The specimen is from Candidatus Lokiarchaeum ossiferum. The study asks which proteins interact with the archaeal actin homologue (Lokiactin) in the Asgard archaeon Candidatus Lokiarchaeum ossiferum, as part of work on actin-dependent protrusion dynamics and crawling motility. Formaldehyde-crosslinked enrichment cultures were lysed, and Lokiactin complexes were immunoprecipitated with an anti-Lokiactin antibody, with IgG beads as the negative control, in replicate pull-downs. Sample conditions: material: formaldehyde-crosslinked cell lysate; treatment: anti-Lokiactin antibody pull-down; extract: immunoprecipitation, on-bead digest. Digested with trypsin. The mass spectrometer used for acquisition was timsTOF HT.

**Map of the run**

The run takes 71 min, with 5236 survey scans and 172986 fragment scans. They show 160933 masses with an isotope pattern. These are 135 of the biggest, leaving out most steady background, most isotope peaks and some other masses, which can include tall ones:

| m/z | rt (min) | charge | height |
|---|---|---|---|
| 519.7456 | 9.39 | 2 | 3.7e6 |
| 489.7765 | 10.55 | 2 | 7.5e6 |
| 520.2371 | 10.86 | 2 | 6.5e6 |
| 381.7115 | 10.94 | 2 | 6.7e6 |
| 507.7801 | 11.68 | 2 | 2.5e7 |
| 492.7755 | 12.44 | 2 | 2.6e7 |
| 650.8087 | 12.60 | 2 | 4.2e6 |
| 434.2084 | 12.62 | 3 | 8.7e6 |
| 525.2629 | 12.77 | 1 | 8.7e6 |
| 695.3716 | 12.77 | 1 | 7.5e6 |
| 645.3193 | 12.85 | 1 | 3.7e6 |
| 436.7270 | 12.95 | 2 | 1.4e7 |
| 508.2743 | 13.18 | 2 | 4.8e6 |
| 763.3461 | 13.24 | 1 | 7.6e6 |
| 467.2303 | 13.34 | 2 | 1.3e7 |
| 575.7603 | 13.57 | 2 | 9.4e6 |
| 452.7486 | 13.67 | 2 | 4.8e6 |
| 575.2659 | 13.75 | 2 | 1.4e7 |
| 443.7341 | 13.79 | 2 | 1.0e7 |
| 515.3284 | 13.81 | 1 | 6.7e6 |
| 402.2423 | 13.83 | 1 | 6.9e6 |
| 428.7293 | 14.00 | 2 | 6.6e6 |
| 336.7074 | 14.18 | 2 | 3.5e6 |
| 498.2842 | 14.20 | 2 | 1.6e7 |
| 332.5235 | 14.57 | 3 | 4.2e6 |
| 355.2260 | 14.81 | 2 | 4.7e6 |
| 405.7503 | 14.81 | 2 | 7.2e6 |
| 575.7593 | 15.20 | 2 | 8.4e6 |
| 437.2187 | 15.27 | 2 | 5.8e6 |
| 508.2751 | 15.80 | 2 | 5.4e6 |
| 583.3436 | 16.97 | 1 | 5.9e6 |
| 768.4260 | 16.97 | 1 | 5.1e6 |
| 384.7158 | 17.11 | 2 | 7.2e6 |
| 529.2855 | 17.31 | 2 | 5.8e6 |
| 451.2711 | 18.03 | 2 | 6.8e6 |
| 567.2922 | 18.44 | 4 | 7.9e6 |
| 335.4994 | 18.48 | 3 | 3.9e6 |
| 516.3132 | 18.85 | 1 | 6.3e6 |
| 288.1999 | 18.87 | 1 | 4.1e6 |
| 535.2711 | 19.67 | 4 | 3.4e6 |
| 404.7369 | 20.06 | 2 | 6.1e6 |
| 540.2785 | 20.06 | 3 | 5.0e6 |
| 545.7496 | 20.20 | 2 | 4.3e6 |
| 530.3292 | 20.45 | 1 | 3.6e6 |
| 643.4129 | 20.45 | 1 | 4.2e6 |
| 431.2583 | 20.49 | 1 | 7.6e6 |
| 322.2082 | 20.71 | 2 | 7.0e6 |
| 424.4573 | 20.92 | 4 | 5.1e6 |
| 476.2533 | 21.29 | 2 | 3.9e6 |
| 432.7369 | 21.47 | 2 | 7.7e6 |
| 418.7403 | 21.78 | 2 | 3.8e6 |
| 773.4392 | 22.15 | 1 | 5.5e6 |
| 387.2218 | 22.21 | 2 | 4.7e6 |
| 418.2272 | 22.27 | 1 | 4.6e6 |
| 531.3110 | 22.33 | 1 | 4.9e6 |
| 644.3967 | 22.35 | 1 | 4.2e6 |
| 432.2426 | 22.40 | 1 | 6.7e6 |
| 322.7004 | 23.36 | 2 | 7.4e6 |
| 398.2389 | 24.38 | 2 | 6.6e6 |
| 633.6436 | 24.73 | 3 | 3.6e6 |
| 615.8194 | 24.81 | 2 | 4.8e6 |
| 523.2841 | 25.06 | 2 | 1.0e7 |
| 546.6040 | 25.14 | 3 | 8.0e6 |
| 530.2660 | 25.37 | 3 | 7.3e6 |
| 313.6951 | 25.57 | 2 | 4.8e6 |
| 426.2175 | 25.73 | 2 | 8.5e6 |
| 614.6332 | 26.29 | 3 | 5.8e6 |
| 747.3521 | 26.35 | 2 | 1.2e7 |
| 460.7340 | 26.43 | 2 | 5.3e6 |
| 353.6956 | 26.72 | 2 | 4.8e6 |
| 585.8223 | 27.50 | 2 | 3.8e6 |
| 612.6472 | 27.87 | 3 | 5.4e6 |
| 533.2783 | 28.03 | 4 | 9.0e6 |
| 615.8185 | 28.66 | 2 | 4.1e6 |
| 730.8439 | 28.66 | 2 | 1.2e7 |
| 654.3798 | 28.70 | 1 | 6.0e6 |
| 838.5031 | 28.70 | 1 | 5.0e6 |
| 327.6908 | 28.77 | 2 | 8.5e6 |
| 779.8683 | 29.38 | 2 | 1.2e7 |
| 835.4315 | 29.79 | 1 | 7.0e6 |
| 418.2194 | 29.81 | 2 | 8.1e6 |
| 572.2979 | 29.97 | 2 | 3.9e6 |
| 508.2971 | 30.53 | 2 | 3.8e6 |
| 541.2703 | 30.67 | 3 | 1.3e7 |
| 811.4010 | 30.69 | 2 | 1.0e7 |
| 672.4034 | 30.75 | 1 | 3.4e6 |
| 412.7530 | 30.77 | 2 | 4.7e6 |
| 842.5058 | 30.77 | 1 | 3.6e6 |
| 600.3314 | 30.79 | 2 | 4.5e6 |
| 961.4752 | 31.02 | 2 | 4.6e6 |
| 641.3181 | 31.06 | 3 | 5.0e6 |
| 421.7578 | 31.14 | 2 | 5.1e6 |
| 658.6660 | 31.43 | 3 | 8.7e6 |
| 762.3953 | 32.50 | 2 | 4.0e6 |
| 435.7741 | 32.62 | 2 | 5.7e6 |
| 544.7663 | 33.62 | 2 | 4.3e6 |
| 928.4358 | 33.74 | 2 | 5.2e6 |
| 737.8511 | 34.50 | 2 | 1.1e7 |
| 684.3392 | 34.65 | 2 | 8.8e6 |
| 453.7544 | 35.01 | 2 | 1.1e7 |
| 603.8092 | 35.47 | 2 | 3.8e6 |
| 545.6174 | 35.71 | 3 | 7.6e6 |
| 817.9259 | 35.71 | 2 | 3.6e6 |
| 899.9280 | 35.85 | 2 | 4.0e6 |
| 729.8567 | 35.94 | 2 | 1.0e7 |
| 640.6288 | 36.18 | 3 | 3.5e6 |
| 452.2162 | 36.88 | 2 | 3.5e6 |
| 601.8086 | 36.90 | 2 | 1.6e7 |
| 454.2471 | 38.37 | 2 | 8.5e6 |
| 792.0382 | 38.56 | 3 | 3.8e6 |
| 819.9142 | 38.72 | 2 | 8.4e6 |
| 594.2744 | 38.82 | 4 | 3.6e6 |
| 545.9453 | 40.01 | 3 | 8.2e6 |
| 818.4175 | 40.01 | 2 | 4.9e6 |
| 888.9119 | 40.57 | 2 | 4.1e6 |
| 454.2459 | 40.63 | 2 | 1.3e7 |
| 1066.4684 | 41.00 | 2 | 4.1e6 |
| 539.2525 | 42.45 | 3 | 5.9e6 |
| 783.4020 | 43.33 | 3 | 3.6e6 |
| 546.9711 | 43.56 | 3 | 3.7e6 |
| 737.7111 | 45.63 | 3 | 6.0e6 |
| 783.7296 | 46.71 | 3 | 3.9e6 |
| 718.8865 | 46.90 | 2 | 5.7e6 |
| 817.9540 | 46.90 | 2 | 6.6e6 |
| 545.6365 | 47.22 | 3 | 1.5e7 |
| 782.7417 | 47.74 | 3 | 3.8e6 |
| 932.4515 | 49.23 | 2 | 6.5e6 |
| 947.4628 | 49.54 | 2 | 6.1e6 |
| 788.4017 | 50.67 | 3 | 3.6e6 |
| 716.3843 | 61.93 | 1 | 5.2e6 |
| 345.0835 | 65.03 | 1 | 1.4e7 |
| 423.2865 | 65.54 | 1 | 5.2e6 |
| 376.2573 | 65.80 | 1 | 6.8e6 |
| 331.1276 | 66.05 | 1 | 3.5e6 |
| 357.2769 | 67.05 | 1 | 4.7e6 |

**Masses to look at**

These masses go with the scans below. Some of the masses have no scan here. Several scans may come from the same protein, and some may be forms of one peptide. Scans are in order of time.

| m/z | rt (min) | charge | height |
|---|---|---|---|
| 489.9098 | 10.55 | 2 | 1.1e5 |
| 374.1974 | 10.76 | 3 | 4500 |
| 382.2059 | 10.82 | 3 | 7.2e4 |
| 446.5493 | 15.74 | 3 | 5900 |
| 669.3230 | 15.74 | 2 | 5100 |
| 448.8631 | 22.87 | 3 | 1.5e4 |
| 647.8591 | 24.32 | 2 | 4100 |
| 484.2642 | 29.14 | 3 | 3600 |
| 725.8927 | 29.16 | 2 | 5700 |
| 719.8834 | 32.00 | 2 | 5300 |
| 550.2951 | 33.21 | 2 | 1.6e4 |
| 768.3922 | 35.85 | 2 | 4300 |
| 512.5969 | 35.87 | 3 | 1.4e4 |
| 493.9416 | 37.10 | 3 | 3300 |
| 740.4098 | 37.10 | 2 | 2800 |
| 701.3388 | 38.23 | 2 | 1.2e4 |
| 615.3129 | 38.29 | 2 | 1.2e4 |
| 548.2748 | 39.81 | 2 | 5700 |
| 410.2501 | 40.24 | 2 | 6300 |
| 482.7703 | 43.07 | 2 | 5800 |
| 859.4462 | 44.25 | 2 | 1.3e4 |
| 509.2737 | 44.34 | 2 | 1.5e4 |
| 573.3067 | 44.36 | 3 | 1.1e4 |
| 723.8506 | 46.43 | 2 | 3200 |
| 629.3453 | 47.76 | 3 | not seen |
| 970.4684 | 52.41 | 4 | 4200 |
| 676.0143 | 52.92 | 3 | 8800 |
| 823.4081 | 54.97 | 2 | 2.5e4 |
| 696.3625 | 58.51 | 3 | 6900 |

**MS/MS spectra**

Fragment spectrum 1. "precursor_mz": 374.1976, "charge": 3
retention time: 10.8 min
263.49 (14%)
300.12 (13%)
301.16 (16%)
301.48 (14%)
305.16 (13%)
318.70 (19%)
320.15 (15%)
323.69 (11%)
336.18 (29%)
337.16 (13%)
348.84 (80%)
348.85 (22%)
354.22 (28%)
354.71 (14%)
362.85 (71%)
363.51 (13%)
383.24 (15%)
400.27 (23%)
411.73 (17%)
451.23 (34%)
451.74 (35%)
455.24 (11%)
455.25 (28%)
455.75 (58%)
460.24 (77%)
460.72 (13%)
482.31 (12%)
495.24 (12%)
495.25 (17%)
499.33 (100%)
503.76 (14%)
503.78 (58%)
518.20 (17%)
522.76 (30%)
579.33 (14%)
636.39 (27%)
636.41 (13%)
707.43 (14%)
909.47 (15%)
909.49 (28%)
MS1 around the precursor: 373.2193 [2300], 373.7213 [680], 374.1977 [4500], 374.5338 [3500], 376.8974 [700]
Peaks accounted for: [(300.12, "internal PSD"), (318.70, "y5^2+"), (336.18, "y9^3+"), (354.22, "y6^2+"), (383.24, "y3-NH3"), (400.27, "y3"), (411.73, "y7^2+"), (455.25, "y8^2+"), (482.31, "y4-NH3"), (499.33, "y4"), (503.78, "y9^2+"), (636.39, "y5"), (707.43, "y6"), (909.49, "y8")]
Call: NPSDAHVRPK
Confidence: 99%
Could also be: none
From: JAB domain-containing protein (NEF87_000056, A0ABY6HMH6)

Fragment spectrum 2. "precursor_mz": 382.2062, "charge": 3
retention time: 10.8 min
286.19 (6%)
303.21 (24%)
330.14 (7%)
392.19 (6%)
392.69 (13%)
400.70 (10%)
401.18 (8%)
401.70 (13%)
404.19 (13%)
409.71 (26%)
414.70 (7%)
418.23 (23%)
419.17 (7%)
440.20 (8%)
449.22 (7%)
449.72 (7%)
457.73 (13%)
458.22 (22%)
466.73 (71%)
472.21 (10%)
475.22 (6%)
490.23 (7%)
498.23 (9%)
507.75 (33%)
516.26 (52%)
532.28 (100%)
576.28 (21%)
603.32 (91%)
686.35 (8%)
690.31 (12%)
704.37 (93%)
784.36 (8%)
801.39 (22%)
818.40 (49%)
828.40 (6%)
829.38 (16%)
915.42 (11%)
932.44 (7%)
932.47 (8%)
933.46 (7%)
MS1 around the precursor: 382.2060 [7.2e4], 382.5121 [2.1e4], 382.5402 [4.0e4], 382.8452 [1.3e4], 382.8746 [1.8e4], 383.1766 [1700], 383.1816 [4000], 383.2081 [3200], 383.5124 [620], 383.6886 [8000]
Peaks accounted for: [(400.70, "y7-H2O^2+"), (409.71, "y7^2+"), (457.73, "y8-H2O^2+"), (458.22, "y8-NH3^2+"), (466.73, "y8^2+"), (576.28, "y5"), (686.35, "y6-H2O"), (704.37, "y6"), (801.39, "y7-NH3"), (818.40, "y7"), (915.42, "y8-NH3"), (932.47, "y8")]
Call: VINNKGWGEK
Confidence: 55%
Could also be: none of these (45%)
From: Peptidase C45 hydrolase domain-containing protein (NEF87_004202, A0ABY6I010), if the peptide is right

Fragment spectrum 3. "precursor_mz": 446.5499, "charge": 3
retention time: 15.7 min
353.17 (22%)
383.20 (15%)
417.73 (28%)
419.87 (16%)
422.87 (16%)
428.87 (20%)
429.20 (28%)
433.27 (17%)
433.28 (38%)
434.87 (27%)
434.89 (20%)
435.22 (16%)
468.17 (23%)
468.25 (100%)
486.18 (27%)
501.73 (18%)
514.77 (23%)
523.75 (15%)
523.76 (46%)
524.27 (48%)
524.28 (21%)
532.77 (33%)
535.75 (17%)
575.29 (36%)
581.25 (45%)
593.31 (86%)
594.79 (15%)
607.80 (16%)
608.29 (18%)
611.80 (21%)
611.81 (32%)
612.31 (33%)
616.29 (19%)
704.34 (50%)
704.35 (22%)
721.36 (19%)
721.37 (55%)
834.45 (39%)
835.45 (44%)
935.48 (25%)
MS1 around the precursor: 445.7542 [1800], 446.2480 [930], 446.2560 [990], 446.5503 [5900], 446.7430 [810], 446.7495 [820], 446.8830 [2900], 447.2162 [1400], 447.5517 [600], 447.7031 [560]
Peaks accounted for: [(417.73, "y7^2+"), (433.28, "y4"), (468.25, "y8^2+"), (486.18, "b5-H2O"), (523.76, "y9-H2O^2+"), (524.27, "y9-NH3^2+"), (532.77, "y9^2+"), (575.29, "y5-H2O"), (593.31, "y5"), (611.81, "y11^2+"), (704.34, "y6-NH3"), (721.37, "y6"), (834.45, "y7"), (935.48, "y8")]
Call: DGTETLQC[+57.0215]TGKK
Confidence: 99%
Could also be: none
From: Asparagine--tRNA ligase (NEF87_004514, A0ABY6I088)

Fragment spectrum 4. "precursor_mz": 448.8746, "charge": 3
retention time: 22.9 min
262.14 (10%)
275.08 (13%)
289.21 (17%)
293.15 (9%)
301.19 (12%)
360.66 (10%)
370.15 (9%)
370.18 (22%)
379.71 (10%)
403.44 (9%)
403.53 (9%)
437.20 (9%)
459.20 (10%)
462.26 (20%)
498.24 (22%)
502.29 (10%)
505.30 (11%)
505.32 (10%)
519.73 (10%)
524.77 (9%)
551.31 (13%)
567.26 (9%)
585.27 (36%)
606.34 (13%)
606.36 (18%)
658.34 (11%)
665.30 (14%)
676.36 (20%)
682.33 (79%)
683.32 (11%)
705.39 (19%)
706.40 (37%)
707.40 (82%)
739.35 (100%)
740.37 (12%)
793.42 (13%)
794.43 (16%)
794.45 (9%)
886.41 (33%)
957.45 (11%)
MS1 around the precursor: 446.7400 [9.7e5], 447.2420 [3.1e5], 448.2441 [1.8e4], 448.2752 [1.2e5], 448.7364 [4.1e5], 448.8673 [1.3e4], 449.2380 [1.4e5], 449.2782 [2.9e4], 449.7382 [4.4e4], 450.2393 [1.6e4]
Peaks accounted for: [(275.08, "internal C[+57.0215]N"), (370.15, "b3-H2O"), (370.18, "y7^2+"), (459.20, "b4"), (498.24, "y4"), (567.26, "y5-H2O"), (585.27, "y5"), (665.30, "y6-NH3"), (682.33, "y6"), (739.35, "y7"), (886.41, "y8"), (957.45, "y9")]
Call: LC[+57.0215]NAFGPSGHER
Confidence: 99%
Could also be: none
From: Tetrahedral aminopeptidase (NEF87_002436, A0ABY6HRL5)

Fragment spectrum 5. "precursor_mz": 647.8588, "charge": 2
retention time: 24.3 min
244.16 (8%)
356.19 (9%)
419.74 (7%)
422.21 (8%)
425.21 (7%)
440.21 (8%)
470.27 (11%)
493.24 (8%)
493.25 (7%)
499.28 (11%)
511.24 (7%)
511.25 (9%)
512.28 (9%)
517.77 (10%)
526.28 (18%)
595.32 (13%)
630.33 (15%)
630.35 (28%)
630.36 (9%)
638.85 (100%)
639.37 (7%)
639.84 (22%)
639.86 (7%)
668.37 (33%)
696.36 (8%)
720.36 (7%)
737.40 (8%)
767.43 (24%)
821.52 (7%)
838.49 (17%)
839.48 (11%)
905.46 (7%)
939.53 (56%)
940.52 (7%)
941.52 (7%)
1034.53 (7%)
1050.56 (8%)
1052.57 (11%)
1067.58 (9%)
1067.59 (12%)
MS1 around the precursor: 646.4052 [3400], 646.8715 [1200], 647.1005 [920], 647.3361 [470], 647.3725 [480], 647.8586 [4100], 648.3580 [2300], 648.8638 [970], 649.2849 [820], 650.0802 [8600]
Peaks accounted for: [(356.19, "b3"), (419.74, "y8^2+"), (425.21, "internal SHLS"), (440.21, "b4-NH3"), (470.27, "y9^2+"), (511.25, "b5-NH3"), (517.77, "b10-NH3^2+"), (526.28, "b10^2+"), (638.85, "precursor-H2O^2+"), (668.37, "y6"), (696.36, "b7-H2O"), (767.43, "y7"), (838.49, "y8"), (939.53, "y9"), (1034.53, "b10-NH3"), (1050.56, "y10-NH3"), (1067.58, "y10")]
Call: QVQTAVSHLSPK
Confidence: 99%
Could also be: none
From: PIN domain-containing protein (NEF87_001408, A0ABY6HP72)

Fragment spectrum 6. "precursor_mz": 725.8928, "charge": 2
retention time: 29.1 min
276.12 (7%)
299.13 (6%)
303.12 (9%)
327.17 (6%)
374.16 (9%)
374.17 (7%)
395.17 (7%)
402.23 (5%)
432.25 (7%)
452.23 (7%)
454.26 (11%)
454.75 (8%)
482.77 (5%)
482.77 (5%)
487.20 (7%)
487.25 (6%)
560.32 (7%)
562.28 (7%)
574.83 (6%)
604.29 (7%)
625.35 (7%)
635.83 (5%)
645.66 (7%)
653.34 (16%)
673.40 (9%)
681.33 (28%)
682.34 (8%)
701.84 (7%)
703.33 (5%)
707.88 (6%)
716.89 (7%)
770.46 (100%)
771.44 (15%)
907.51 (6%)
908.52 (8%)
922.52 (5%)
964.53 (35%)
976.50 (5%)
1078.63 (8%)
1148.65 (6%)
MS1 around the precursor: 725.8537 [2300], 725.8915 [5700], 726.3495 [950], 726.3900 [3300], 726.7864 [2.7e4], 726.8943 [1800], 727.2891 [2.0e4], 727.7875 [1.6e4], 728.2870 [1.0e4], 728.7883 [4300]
Peaks accounted for: [(303.12, "b4"), (374.16, "b5"), (432.25, "y4"), (454.26, "y9^2+"), (482.77, "y10^2+"), (487.25, "b6"), (560.32, "y6"), (574.83, "y12^2+"), (625.35, "y13^2+"), (653.34, "a8"), (673.40, "y7"), (681.33, "b8"), (716.89, "precursor-H2O^2+"), (770.46, "y8"), (907.51, "y9"), (964.53, "y10"), (1148.65, "y12")]
Call: GGSTAIGHPLGASGIR
Confidence: 99%
Could also be: none
From: 3-ketoacyl-CoA thiolase (NEF87_002423, A0ABY6HRK5)

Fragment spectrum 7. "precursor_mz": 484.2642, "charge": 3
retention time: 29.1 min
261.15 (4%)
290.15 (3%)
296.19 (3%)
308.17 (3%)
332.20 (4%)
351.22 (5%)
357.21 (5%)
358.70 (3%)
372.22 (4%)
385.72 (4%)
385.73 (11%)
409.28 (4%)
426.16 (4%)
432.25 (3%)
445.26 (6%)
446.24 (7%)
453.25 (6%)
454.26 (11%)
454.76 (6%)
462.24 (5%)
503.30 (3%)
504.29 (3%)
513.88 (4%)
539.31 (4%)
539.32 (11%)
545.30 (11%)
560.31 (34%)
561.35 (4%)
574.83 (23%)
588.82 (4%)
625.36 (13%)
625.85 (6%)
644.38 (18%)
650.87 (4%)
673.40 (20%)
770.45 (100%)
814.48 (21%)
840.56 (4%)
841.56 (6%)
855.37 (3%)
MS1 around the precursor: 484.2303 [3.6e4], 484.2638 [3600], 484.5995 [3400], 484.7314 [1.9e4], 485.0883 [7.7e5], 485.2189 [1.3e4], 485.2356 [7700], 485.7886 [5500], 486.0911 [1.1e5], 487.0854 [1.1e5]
The same neutral mass as scan 6, at another charge and at about the same time. Recurring here: that scan's y4, y6, y7, y8, y9^2+, y12^2+ and y13^2+.
Peaks accounted for: [(308.17, "internal IGH"), (385.73, "y8^2+"), (432.25, "y4"), (445.26, "y9-H2O^2+"), (446.24, "b10^2+"), (454.26, "y9^2+"), (503.30, "y5"), (539.32, "y11^2+"), (560.31, "y6"), (574.83, "y12^2+"), (625.36, "y13^2+"), (673.40, "y7"), (770.45, "y8")]
Call: GGSTAIGHPLGASGIR
Confidence: 99%
Could also be: none
From: 3-ketoacyl-CoA thiolase (NEF87_002423, A0ABY6HRK5)

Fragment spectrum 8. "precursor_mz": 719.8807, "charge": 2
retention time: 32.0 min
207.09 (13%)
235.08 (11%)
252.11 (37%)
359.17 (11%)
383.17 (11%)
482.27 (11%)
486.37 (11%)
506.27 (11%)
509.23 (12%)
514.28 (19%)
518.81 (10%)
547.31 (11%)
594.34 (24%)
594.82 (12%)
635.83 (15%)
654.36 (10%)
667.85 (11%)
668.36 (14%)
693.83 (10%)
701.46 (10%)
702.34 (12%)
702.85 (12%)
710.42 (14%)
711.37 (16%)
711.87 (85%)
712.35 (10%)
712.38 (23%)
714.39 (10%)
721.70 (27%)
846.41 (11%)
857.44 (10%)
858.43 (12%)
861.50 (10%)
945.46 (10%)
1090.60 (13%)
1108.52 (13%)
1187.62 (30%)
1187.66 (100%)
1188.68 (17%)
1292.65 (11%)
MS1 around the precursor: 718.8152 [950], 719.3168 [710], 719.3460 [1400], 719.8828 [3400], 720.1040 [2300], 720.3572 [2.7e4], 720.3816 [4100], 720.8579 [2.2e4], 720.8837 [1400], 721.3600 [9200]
Peaks accounted for: [(235.08, "b2-NH3"), (252.11, "b2"), (594.34, "y11^2+"), (654.36, "y12-NH3^2+"), (711.37, "precursor-NH3^2+"), (1090.60, "y10"), (1108.52, "b10"), (1187.66, "y11"), (1292.65, "b12")]
Call: NHPETTISVEIAK
Confidence: 90%
Could also be: none
From: Peptidase T (NEF87_000670, A0ABY6HLJ0)

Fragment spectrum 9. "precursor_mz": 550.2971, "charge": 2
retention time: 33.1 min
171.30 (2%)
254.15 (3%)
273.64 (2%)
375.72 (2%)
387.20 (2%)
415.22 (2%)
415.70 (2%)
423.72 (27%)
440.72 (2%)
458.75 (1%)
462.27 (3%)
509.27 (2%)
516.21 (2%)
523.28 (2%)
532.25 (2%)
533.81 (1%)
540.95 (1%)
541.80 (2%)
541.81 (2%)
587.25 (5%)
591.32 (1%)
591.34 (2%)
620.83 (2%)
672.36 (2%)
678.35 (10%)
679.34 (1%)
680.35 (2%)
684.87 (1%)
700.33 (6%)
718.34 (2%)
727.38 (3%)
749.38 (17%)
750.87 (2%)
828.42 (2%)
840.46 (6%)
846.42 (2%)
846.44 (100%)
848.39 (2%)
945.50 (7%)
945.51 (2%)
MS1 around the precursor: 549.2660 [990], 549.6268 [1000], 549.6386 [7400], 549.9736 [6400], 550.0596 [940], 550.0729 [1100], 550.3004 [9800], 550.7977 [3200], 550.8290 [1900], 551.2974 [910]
Peaks accounted for: [(254.15, "b3"), (423.72, "y8^2+"), (462.27, "y4"), (509.27, "b6"), (516.21, "internal PASEM"), (587.25, "internal PASEMA"), (591.32, "y5"), (678.35, "y6"), (749.38, "y7"), (828.42, "y8-H2O"), (846.44, "y8"), (945.51, "y9")]
Call: GPVPASEMALK
Confidence: 99%
Could also be: none
From: 3-ketoacyl-CoA thiolase (NEF87_002423, A0ABY6HRK5)

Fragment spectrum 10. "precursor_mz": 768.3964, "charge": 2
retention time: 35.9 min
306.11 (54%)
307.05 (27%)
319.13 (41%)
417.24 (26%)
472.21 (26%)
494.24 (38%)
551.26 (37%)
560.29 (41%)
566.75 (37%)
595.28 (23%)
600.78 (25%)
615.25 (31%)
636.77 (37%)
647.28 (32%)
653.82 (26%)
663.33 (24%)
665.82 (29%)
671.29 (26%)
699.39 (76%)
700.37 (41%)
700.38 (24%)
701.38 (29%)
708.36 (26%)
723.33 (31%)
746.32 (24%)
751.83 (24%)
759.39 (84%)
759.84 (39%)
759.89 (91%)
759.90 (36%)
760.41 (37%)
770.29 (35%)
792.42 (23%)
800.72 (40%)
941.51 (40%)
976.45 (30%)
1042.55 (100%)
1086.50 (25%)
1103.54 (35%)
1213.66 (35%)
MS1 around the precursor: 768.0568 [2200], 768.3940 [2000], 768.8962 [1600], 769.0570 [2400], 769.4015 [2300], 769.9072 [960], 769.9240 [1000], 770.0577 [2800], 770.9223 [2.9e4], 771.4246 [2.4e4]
Peaks accounted for: [(417.24, "y3"), (494.24, "b5"), (560.29, "b11^2+"), (595.28, "b6"), (699.39, "y6"), (708.36, "b7"), (759.39, "precursor-H2O^2+"), (759.89, "precursor-NH3^2+"), (941.51, "y8"), (1042.55, "y9")]
Call: HGEGITIEPANLER
Confidence: 90%
Could also be: none
From: L-lysine 2,3-aminomutase (NEF87_002590, A0ABY6HS13)

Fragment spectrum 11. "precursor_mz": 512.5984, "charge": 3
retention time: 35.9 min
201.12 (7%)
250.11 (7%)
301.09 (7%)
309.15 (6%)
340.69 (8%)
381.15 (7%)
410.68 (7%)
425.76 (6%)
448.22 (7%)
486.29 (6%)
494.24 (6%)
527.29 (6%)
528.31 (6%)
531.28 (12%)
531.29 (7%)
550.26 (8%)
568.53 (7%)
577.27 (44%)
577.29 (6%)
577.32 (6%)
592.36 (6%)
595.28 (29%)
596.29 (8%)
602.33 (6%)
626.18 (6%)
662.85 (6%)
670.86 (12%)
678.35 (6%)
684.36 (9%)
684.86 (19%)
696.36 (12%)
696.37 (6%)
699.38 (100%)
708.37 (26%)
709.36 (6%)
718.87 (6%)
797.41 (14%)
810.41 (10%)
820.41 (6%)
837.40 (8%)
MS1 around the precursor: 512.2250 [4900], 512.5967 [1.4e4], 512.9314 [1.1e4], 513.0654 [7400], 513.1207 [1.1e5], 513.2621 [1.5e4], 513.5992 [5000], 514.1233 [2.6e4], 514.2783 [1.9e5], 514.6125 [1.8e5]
Same neutral mass as scan 10, in a different charge state and at about the same time. The peaks in common include that scan's b6, b7 and y6.
Peaks accounted for: [(381.15, "b4"), (531.28, "y4"), (577.27, "b6-H2O"), (595.28, "b6"), (602.33, "y5"), (699.38, "y6"), (708.37, "b7"), (810.41, "y7-H2O"), (837.40, "b8")]
Call: HGEGITIEPANLER
Confidence: 99%
Could also be: none
From: L-lysine 2,3-aminomutase (NEF87_002590, A0ABY6HS13)

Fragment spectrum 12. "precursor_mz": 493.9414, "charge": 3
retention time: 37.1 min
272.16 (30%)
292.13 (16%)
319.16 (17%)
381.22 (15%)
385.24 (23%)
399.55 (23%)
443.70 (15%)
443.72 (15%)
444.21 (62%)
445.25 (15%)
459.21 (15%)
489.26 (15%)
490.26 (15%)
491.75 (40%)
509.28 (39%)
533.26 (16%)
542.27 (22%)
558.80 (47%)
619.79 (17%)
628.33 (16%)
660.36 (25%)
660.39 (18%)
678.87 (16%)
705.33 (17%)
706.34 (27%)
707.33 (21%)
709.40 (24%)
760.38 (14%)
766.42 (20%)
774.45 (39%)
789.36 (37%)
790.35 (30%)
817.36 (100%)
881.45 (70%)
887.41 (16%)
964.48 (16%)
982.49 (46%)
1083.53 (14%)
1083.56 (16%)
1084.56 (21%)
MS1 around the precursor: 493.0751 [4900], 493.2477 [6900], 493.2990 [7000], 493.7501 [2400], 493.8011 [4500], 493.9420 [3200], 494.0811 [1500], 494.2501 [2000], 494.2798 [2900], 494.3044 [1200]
Peaks accounted for: [(272.16, "internal GIT"), (381.22, "y3"), (385.24, "internal IGIT"), (399.55, "y12^3+"), (491.75, "y10^2+"), (509.28, "y5"), (533.26, "y11-H2O^2+"), (542.27, "y11^2+"), (709.40, "y7"), (766.42, "y8"), (881.45, "y9"), (964.48, "y10-H2O"), (982.49, "y10"), (1083.53, "y11")]
Call: IIGITTN[+0.9840]GSLAGPHK
Confidence: 99%
Could also be: none
From: Tetrahedral aminopeptidase (NEF87_002436, A0ABY6HRL5)

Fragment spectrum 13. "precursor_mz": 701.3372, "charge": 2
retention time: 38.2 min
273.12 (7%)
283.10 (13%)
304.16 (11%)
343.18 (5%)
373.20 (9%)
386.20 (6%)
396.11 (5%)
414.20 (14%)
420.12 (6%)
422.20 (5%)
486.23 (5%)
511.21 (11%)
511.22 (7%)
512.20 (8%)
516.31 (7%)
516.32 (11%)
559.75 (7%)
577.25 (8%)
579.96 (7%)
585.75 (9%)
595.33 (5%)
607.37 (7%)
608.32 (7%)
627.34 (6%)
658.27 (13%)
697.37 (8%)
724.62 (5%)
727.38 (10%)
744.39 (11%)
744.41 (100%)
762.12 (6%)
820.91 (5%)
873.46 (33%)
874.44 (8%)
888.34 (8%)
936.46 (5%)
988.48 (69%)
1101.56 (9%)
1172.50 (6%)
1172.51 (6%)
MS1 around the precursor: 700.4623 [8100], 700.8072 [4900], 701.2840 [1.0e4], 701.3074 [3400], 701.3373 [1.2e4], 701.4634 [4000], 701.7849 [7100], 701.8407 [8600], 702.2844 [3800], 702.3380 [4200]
Peaks accounted for: [(273.12, "a3"), (283.10, "b3-H2O"), (304.16, "y2"), (386.20, "y3-NH3"), (414.20, "b4"), (486.23, "y8-NH3^2+"), (511.21, "b5-H2O"), (512.20, "b5-NH3"), (516.32, "y4"), (658.27, "b6"), (727.38, "y6-NH3"), (744.41, "y6"), (873.46, "y7"), (988.48, "y8"), (1101.56, "y9")]
Call: EGNLDEPMLVER
Confidence: 99%
Could also be: none
From: 3-ketoacyl-CoA thiolase (NEF87_002423, A0ABY6HRK5)

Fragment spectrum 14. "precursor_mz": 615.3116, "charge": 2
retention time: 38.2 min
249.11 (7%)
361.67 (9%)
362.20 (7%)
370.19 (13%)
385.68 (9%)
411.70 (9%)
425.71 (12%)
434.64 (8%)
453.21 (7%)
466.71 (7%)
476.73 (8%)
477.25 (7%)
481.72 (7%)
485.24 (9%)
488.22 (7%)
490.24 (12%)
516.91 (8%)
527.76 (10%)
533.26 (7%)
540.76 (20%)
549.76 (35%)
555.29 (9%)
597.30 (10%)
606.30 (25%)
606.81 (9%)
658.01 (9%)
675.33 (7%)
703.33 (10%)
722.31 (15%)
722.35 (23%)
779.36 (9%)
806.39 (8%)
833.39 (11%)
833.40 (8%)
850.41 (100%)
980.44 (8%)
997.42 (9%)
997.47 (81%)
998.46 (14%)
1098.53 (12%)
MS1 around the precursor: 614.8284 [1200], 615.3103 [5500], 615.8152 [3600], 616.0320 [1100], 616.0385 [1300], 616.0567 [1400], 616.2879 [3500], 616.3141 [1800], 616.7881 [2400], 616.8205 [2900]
Peaks accounted for: [(361.67, "b8^2+"), (362.20, "y3-H2O"), (425.71, "b9^2+"), (477.25, "b5"), (490.24, "b10-H2O^2+"), (533.26, "y11-NH3^2+"), (540.76, "b11-H2O^2+"), (549.76, "b11^2+"), (606.30, "precursor-H2O^2+"), (722.35, "b8"), (833.39, "b9-NH3"), (850.41, "b9"), (980.44, "b10-NH3"), (997.47, "b10"), (1098.53, "b11")]
Call: FKGSGSGTQFTL
Confidence: 50%
Could also be: none of these (50%)

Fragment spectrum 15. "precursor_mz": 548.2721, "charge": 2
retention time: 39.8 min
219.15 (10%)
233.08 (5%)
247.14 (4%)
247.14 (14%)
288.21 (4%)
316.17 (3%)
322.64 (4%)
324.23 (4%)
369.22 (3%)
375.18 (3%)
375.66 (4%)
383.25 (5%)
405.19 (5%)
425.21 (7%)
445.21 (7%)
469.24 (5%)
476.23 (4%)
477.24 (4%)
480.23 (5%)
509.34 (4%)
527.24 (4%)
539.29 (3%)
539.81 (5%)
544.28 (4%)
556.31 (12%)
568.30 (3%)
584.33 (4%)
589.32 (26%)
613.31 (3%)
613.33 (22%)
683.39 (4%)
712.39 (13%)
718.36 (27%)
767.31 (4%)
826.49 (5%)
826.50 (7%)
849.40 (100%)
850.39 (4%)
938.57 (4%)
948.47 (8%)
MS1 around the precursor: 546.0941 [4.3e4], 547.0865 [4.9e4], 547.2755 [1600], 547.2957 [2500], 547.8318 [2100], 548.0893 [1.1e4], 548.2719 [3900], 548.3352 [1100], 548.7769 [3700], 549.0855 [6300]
Peaks accounted for: [(219.15, "a2"), (247.14, "b2"), (405.19, "y3"), (425.21, "y7^2+"), (445.21, "internal MELA"), (476.23, "y4"), (589.32, "y5"), (718.36, "y6"), (849.40, "y7"), (948.47, "y8")]
Call: FVMELAEEK
Confidence: 99%
Could also be: none
From: Tetrahedral aminopeptidase (NEF87_002436, A0ABY6HRL5)

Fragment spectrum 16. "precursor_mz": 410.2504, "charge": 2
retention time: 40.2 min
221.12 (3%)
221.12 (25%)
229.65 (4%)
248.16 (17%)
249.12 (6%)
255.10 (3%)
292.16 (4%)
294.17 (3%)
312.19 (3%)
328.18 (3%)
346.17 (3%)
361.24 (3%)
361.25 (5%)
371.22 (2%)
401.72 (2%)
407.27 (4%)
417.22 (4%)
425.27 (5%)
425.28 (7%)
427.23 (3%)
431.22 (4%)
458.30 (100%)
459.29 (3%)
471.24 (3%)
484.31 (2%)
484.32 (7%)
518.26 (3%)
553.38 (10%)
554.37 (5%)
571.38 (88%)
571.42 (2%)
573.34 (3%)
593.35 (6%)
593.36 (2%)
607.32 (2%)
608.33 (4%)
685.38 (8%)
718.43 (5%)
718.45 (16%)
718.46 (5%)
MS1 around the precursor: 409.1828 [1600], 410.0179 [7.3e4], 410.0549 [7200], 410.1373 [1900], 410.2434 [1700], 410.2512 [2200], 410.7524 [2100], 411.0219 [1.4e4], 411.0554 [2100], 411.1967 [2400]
Peaks accounted for: [(221.12, "a2"), (229.65, "y4^2+"), (248.16, "y2"), (249.12, "b2"), (312.19, "internal PLT"), (361.24, "y3"), (425.28, "internal LPLT"), (458.30, "y4"), (553.38, "y5-H2O"), (571.38, "y5"), (718.45, "y6")]
Call: TFLPLTK
Confidence: 99%
Could also be: none
From: L-lysine 2,3-aminomutase (NEF87_002590, A0ABY6HS13)

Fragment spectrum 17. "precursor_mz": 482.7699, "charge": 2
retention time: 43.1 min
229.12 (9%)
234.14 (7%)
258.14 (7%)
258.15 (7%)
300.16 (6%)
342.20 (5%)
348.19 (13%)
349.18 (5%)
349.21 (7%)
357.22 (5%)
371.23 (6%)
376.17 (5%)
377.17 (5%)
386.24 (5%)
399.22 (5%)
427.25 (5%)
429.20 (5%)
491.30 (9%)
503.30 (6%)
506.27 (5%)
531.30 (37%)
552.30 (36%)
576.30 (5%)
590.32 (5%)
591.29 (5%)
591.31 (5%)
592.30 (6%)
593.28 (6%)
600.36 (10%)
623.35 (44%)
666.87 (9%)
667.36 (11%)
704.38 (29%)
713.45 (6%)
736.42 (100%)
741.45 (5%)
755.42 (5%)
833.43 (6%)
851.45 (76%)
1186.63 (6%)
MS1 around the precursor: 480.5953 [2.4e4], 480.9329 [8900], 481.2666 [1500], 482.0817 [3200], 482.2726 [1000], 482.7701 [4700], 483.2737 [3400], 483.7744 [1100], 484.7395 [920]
Peaks accounted for: [(229.12, "b2"), (258.14, "y2-H2O"), (342.20, "b3"), (348.19, "internal LAY"), (371.23, "y3-H2O"), (552.30, "y4"), (576.30, "b5"), (623.35, "y5"), (736.42, "y6"), (833.43, "y7-H2O"), (851.45, "y7")]
Call: LDLAYLEK
Confidence: 99%
Could also be: none
From: Tetrahedral aminopeptidase (NEF87_002436, A0ABY6HRL5)

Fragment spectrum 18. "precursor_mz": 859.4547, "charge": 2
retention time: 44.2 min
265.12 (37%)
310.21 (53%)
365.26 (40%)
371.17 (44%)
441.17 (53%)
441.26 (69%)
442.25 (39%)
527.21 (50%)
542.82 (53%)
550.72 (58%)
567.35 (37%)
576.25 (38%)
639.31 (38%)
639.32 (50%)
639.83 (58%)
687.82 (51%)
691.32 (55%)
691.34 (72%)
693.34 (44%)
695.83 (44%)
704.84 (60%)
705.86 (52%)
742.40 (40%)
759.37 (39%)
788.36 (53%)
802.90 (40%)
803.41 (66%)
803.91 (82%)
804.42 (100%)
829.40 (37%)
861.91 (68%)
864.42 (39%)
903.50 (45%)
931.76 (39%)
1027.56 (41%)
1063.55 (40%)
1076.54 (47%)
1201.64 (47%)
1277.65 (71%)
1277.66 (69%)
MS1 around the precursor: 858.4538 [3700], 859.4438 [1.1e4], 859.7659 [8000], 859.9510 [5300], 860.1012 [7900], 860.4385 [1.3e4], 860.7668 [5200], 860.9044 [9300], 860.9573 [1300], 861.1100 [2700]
Peaks accounted for: [(441.26, "b4"), (639.32, "y11^2+"), (691.34, "y6"), (695.83, "y12-H2O^2+"), (704.84, "y12^2+"), (802.90, "y14^2+"), (803.41, "y14^2+ 13C"), (803.91, "y14^2+ 13C2"), (804.42, "y7"), (903.50, "y8"), (1027.56, "b9"), (1277.65, "y11")]
Call: IPVMPNYVISQSNQK
Confidence: 90%
Could also be: none
From: L-lysine 2,3-aminomutase (NEF87_002590, A0ABY6HS13)

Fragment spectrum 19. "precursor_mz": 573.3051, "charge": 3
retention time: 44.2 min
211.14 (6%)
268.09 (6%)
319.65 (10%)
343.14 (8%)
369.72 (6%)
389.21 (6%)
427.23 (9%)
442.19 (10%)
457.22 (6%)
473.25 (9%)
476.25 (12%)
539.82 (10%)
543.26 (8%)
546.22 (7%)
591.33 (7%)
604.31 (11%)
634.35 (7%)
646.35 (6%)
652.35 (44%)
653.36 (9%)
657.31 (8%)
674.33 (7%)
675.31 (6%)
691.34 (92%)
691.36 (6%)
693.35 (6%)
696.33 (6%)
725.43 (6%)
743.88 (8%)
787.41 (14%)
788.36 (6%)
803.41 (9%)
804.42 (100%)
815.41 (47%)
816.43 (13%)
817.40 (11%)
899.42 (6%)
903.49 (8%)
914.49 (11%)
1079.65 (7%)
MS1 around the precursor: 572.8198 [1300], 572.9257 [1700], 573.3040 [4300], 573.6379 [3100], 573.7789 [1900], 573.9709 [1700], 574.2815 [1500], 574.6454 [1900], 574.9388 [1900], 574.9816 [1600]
Same neutral mass as scan 18, at another charge and at about the same time. Shared peaks include that scan's y6, y7 and y8.
Peaks accounted for: [(343.14, "internal MPN"), (389.21, "y3"), (476.25, "y4"), (604.31, "y5"), (634.35, "b6-H2O"), (652.35, "b6"), (691.34, "y6"), (696.33, "y12-NH3^2+"), (787.41, "a7"), (804.42, "y7"), (815.41, "b7"), (903.49, "y8"), (914.49, "b8")]
Call: IPVMPNYVISQSNQK
Confidence: 99%
Could also be: none
From: L-lysine 2,3-aminomutase (NEF87_002590, A0ABY6HS13)

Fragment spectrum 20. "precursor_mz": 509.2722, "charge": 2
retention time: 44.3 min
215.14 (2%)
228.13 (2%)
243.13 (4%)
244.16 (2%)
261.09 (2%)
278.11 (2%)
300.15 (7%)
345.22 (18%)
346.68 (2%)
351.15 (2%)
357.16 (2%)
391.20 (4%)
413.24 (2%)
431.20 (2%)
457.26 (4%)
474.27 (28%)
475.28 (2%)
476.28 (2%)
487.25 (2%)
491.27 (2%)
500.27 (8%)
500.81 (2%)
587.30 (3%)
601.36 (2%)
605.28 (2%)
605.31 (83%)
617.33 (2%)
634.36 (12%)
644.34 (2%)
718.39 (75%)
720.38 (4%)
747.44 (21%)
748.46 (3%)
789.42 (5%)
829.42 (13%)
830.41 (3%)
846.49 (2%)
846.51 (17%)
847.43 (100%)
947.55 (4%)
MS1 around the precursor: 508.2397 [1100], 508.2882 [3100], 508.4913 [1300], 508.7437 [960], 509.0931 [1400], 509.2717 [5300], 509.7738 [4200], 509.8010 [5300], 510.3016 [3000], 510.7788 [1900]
Peaks accounted for: [(261.09, "internal ME"), (300.15, "b3"), (345.22, "y3"), (413.24, "b4"), (431.20, "internal IMEG"), (474.27, "y4"), (500.27, "precursor-H2O^2+"), (587.30, "y5-H2O"), (605.31, "y5"), (718.39, "y6"), (829.42, "y7-H2O"), (830.41, "y7-NH3"), (847.43, "y7")]
Call: GIEIMEGLR
Confidence: 99%
Could also be: none
From: L-lysine 2,3-aminomutase (NEF87_002590, A0ABY6HS13)

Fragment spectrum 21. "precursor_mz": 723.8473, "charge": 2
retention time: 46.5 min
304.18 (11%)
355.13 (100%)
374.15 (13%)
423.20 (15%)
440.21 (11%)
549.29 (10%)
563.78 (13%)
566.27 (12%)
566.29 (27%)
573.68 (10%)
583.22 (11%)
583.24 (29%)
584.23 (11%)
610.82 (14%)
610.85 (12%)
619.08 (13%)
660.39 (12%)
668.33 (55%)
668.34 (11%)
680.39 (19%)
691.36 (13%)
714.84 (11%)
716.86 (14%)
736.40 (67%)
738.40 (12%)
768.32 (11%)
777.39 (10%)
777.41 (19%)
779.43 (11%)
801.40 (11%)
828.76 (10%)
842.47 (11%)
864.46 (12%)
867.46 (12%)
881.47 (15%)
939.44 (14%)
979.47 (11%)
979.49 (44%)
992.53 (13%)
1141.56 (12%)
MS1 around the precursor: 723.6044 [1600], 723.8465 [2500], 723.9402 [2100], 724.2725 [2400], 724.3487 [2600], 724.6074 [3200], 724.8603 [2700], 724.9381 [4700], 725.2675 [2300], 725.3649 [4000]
Peaks accounted for: [(355.13, "b3"), (566.29, "y4"), (583.24, "b5"), (610.82, "y10^2+"), (668.33, "y11^2+"), (714.84, "precursor-H2O^2+"), (736.40, "y6"), (768.32, "b7"), (864.46, "y7"), (979.49, "y8")]
Call: [-17.0265]-QDQIDQGIDYIR
Confidence: 99%
Could also be: none
From: L-lysine 2,3-aminomutase (NEF87_002590, A0ABY6HS13)

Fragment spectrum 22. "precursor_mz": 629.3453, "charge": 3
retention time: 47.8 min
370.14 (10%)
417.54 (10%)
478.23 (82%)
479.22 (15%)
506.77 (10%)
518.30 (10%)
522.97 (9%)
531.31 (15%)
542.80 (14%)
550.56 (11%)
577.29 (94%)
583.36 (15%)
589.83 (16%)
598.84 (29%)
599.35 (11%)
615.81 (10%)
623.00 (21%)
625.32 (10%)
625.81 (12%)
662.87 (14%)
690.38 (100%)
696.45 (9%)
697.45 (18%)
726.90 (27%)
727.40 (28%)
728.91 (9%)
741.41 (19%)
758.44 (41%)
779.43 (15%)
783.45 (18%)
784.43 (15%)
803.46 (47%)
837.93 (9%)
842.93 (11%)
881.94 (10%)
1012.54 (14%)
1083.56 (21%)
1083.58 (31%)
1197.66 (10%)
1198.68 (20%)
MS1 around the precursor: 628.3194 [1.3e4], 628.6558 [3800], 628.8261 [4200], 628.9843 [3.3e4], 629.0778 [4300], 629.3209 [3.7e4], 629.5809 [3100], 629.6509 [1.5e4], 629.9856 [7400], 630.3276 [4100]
Peaks accounted for: [(478.23, "y4"), (506.77, "b10^2+"), (577.29, "y5"), (583.36, "b5"), (589.83, "b12-H2O^2+"), (598.84, "b12^2+"), (690.38, "y6"), (696.45, "b6"), (803.46, "y7"), (1012.54, "b10"), (1083.58, "b11")]
Call: VRDVLLSGGDALLVSDTR
Confidence: 90%
Could also be: none
From: L-lysine 2,3-aminomutase (NEF87_002590, A0ABY6HS13)

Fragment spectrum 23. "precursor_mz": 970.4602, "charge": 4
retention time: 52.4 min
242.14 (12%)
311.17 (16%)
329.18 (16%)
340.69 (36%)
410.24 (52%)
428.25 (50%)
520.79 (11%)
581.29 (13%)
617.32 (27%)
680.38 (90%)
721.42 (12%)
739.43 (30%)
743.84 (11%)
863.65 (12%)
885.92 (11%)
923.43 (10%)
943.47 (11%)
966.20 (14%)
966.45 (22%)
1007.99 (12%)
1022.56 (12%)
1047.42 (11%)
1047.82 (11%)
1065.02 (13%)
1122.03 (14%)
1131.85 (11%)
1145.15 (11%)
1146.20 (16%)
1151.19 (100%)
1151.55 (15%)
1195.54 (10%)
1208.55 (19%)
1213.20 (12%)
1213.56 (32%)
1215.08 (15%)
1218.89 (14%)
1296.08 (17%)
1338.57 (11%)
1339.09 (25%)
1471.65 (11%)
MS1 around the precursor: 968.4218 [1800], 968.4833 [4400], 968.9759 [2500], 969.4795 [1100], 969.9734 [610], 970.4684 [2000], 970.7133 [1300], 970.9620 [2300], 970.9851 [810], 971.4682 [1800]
Peaks accounted for: [(311.17, "b3-H2O"), (329.18, "b3"), (340.69, "y6^2+"), (410.24, "b4-H2O"), (428.25, "b4"), (680.38, "y6"), (721.42, "b7-H2O"), (739.43, "b7"), (966.20, "precursor-NH3^4+"), (966.45, "precursor-NH3^4+ 13C"), (1007.99, "y18^2+"), (1022.56, "b10-H2O"), (1122.03, "y20^2+"), (1151.19, "y31^3+"), (1215.08, "y22^2+"), (1338.57, "y24^2+")]
Call: LQSVPTIAETYSC[+57.0215]DADIEDPLHEDTDSPVPGLTHR
Confidence: 90%
Could also be: none
From: L-lysine 2,3-aminomutase (NEF87_002590, A0ABY6HS13)

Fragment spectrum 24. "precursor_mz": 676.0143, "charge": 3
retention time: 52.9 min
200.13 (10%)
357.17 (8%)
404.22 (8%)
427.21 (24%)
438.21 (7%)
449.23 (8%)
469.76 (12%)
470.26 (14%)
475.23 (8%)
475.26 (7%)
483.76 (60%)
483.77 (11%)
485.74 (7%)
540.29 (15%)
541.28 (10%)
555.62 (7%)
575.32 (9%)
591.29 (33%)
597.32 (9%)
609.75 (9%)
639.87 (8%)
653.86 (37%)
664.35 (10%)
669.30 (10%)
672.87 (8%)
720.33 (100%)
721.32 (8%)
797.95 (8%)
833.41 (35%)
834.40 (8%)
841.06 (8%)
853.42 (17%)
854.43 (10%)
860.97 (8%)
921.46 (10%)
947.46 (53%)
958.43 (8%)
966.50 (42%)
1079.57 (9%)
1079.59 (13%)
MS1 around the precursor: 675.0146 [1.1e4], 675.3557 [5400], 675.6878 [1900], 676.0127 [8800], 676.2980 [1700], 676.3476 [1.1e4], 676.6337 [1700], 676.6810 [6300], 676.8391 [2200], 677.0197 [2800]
Peaks accounted for: [(427.21, "b8^2+"), (483.76, "b9^2+"), (591.29, "y5"), (597.32, "b11^2+"), (653.86, "b12^2+"), (720.33, "y6"), (833.41, "y7"), (853.42, "b8"), (921.46, "y16^2+"), (947.46, "y8"), (966.50, "b9"), (1079.59, "b10")]
Call: ALGRDPQDLLNIEGPFDR
Confidence: 90%
Could also be: none
From: Asparagine--tRNA ligase (NEF87_004514, A0ABY6I088)

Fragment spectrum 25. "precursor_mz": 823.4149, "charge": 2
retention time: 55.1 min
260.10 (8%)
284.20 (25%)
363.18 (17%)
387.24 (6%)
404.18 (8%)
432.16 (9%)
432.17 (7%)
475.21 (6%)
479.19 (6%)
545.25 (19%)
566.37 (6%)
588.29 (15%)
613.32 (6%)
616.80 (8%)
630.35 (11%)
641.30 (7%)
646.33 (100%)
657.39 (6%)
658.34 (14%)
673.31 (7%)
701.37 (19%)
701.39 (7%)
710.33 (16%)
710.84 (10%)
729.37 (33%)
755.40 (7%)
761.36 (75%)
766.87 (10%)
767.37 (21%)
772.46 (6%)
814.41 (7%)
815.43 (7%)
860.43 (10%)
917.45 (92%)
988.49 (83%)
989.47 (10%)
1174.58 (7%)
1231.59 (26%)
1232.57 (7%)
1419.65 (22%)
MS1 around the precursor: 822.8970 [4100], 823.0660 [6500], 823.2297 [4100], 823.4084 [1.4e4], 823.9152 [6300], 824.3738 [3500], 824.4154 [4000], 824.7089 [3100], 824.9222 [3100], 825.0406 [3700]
Peaks accounted for: [(284.20, "b3"), (363.18, "y3"), (432.17, "internal GMGW"), (630.35, "a6"), (646.33, "y6"), (658.34, "b6"), (673.31, "y13-NH3^2+"), (710.33, "y14^2+"), (729.37, "b7"), (761.36, "y7"), (766.87, "y15^2+"), (814.41, "precursor-H2O^2+"), (860.43, "y8"), (917.45, "y9"), (988.49, "y10"), (1231.59, "y12"), (1419.65, "y14")]
Call: IIGMGWAGVDPSVMGR
Confidence: 99%
Could also be: none
From: 3-ketoacyl-CoA thiolase (NEF87_002423, A0ABY6HRK5)

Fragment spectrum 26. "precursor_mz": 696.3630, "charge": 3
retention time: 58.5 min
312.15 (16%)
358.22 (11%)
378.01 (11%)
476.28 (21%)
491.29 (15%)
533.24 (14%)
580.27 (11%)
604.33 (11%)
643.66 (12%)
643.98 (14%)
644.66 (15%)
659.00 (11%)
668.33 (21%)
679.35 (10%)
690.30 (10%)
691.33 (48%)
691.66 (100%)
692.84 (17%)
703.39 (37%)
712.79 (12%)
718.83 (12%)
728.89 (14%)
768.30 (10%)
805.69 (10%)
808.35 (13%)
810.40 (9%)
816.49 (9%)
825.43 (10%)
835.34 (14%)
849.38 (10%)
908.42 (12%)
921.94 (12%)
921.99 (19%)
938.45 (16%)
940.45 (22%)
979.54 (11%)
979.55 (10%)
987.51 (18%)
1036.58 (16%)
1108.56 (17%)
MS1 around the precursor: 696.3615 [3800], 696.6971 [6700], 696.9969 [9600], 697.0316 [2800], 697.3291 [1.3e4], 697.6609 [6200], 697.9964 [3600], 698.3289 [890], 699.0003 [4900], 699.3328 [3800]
Peaks accounted for: [(358.22, "b3"), (476.28, "y4"), (604.33, "y5"), (692.84, "b13^2+"), (703.39, "y6"), (816.49, "y7"), (921.99, "y17^2+"), (938.45, "b9"), (979.55, "y8"), (987.51, "y18^2+"), (1036.58, "y9"), (1108.56, "b11")]
Call: IMLAGHADEIGYLVQSIEK
Confidence: 99%
Could also be: none
From: Tetrahedral aminopeptidase (NEF87_002436, A0ABY6HRL5)

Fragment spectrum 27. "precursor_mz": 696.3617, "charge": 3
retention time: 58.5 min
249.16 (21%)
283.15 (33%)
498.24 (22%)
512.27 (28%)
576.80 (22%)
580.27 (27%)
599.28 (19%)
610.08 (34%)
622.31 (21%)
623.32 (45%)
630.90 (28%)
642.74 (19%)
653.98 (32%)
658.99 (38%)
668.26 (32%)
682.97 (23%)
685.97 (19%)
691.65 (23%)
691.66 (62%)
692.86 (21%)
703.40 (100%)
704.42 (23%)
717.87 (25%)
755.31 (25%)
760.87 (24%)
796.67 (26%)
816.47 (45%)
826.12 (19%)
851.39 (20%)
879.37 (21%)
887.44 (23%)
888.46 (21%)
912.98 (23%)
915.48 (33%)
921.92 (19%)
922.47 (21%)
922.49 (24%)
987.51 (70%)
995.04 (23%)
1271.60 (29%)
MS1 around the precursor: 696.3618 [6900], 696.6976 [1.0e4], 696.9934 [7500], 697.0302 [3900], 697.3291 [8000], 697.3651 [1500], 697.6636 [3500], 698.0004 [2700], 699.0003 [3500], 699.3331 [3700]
Peaks accounted for: [(692.86, "b13^2+"), (703.40, "y6"), (816.47, "y7"), (912.98, "y17-H2O^2+"), (987.51, "y18^2+"), (1271.60, "b12")]
Call: IMLAGHADEIGYLVQSIEK
Confidence: 60%
Could also be: none of these (40%)
From: Tetrahedral aminopeptidase (NEF87_002436, A0ABY6HRL5), if the peptide is right

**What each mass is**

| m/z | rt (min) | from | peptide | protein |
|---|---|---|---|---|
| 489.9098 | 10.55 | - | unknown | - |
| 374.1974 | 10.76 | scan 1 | NPSDAHVRPK | JAB domain-containing protein (A0ABY6HMH6) |
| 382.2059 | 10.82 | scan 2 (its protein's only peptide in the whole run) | VINNKGWGEK (uncertain) | Peptidase C45 hydrolase domain-containing protein (A0ABY6I010), if the peptide is right (rests on one peptide) |
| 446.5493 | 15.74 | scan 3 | DGTETLQC[+57.0215]TGKK | Asparagine--tRNA ligase (A0ABY6I088) |
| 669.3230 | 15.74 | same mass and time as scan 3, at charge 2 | DGTETLQC[+57.0215]TGKK | Asparagine--tRNA ligase (A0ABY6I088) |
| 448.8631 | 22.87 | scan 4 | LC[+57.0215]NAFGPSGHER | Tetrahedral aminopeptidase (A0ABY6HRL5) |
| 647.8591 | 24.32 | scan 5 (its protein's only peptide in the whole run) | QVQTAVSHLSPK | PIN domain-containing protein (A0ABY6HP72) (rests on one peptide) |
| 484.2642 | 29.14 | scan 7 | GGSTAIGHPLGASGIR | 3-ketoacyl-CoA thiolase (A0ABY6HRK5) |
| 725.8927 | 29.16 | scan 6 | GGSTAIGHPLGASGIR | 3-ketoacyl-CoA thiolase (A0ABY6HRK5) |
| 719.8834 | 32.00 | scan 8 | NHPETTISVEIAK | Peptidase T (A0ABY6HLJ0) |
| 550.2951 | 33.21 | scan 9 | GPVPASEMALK | 3-ketoacyl-CoA thiolase (A0ABY6HRK5) |
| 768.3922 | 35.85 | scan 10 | HGEGITIEPANLER | L-lysine 2,3-aminomutase (A0ABY6HS13) |
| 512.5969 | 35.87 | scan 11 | HGEGITIEPANLER | L-lysine 2,3-aminomutase (A0ABY6HS13) |
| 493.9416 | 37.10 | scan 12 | IIGITTN[+0.9840]GSLAGPHK | Tetrahedral aminopeptidase (A0ABY6HRL5) |
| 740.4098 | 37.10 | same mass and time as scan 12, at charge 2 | IIGITTN[+0.9840]GSLAGPHK | Tetrahedral aminopeptidase (A0ABY6HRL5) |
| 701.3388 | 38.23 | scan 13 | EGNLDEPMLVER | 3-ketoacyl-CoA thiolase (A0ABY6HRK5) |
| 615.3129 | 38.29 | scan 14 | FKGSGSGTQFTL (uncertain) | - |
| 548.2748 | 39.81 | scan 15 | FVMELAEEK | Tetrahedral aminopeptidase (A0ABY6HRL5) |
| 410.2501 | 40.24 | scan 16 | TFLPLTK | L-lysine 2,3-aminomutase (A0ABY6HS13) |
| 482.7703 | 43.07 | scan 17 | LDLAYLEK | Tetrahedral aminopeptidase (A0ABY6HRL5) |
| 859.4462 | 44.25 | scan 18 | IPVMPNYVISQSNQK | L-lysine 2,3-aminomutase (A0ABY6HS13) |
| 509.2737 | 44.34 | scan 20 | GIEIMEGLR | L-lysine 2,3-aminomutase (A0ABY6HS13) |
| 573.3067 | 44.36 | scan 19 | IPVMPNYVISQSNQK | L-lysine 2,3-aminomutase (A0ABY6HS13) |
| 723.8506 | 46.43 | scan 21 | [-17.0265]-QDQIDQGIDYIR | L-lysine 2,3-aminomutase (A0ABY6HS13) |
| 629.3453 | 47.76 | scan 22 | VRDVLLSGGDALLVSDTR | L-lysine 2,3-aminomutase (A0ABY6HS13) |
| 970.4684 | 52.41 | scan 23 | LQSVPTIAETYSC[+57.0215]DADIEDPLHEDTDSPVPGLTHR | L-lysine 2,3-aminomutase (A0ABY6HS13) |
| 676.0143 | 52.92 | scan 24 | ALGRDPQDLLNIEGPFDR | Asparagine--tRNA ligase (A0ABY6I088) |
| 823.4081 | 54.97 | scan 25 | IIGMGWAGVDPSVMGR | 3-ketoacyl-CoA thiolase (A0ABY6HRK5) |
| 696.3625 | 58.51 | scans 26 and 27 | IMLAGHADEIGYLVQSIEK | Tetrahedral aminopeptidase (A0ABY6HRL5) |

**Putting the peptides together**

- Scans 3 and 24: 2 peptides of Asparagine--tRNA ligase (NEF87_004514, A0ABY6I088). These scans cover residues 45-56 and 265-282 of its 433 residues.
- Scans 4, 12, 15, 17 and 26: 5 peptides of Tetrahedral aminopeptidase (NEF87_002436, A0ABY6HRL5). These scans cover residues 6-25, 61-79, 112-126 and 294-302 of its 377 residues. Scan 27 may belong here too.
- Scans 6, 7, 9, 13 and 25: 4 peptides of 3-ketoacyl-CoA thiolase (NEF87_002423, A0ABY6HRK5). These scans cover residues 223-234, 317-343 and 383-398 of its 436 residues.
- Scans 10, 11, 16, 18, 19, 20, 21, 22 and 23: 7 peptides of L-lysine 2,3-aminomutase (NEF87_002590, A0ABY6HS13). These scans cover residues 37-43, 79-113, 148-159, 164-181, 309-317, 339-353 and 401-414 of its 422 residues.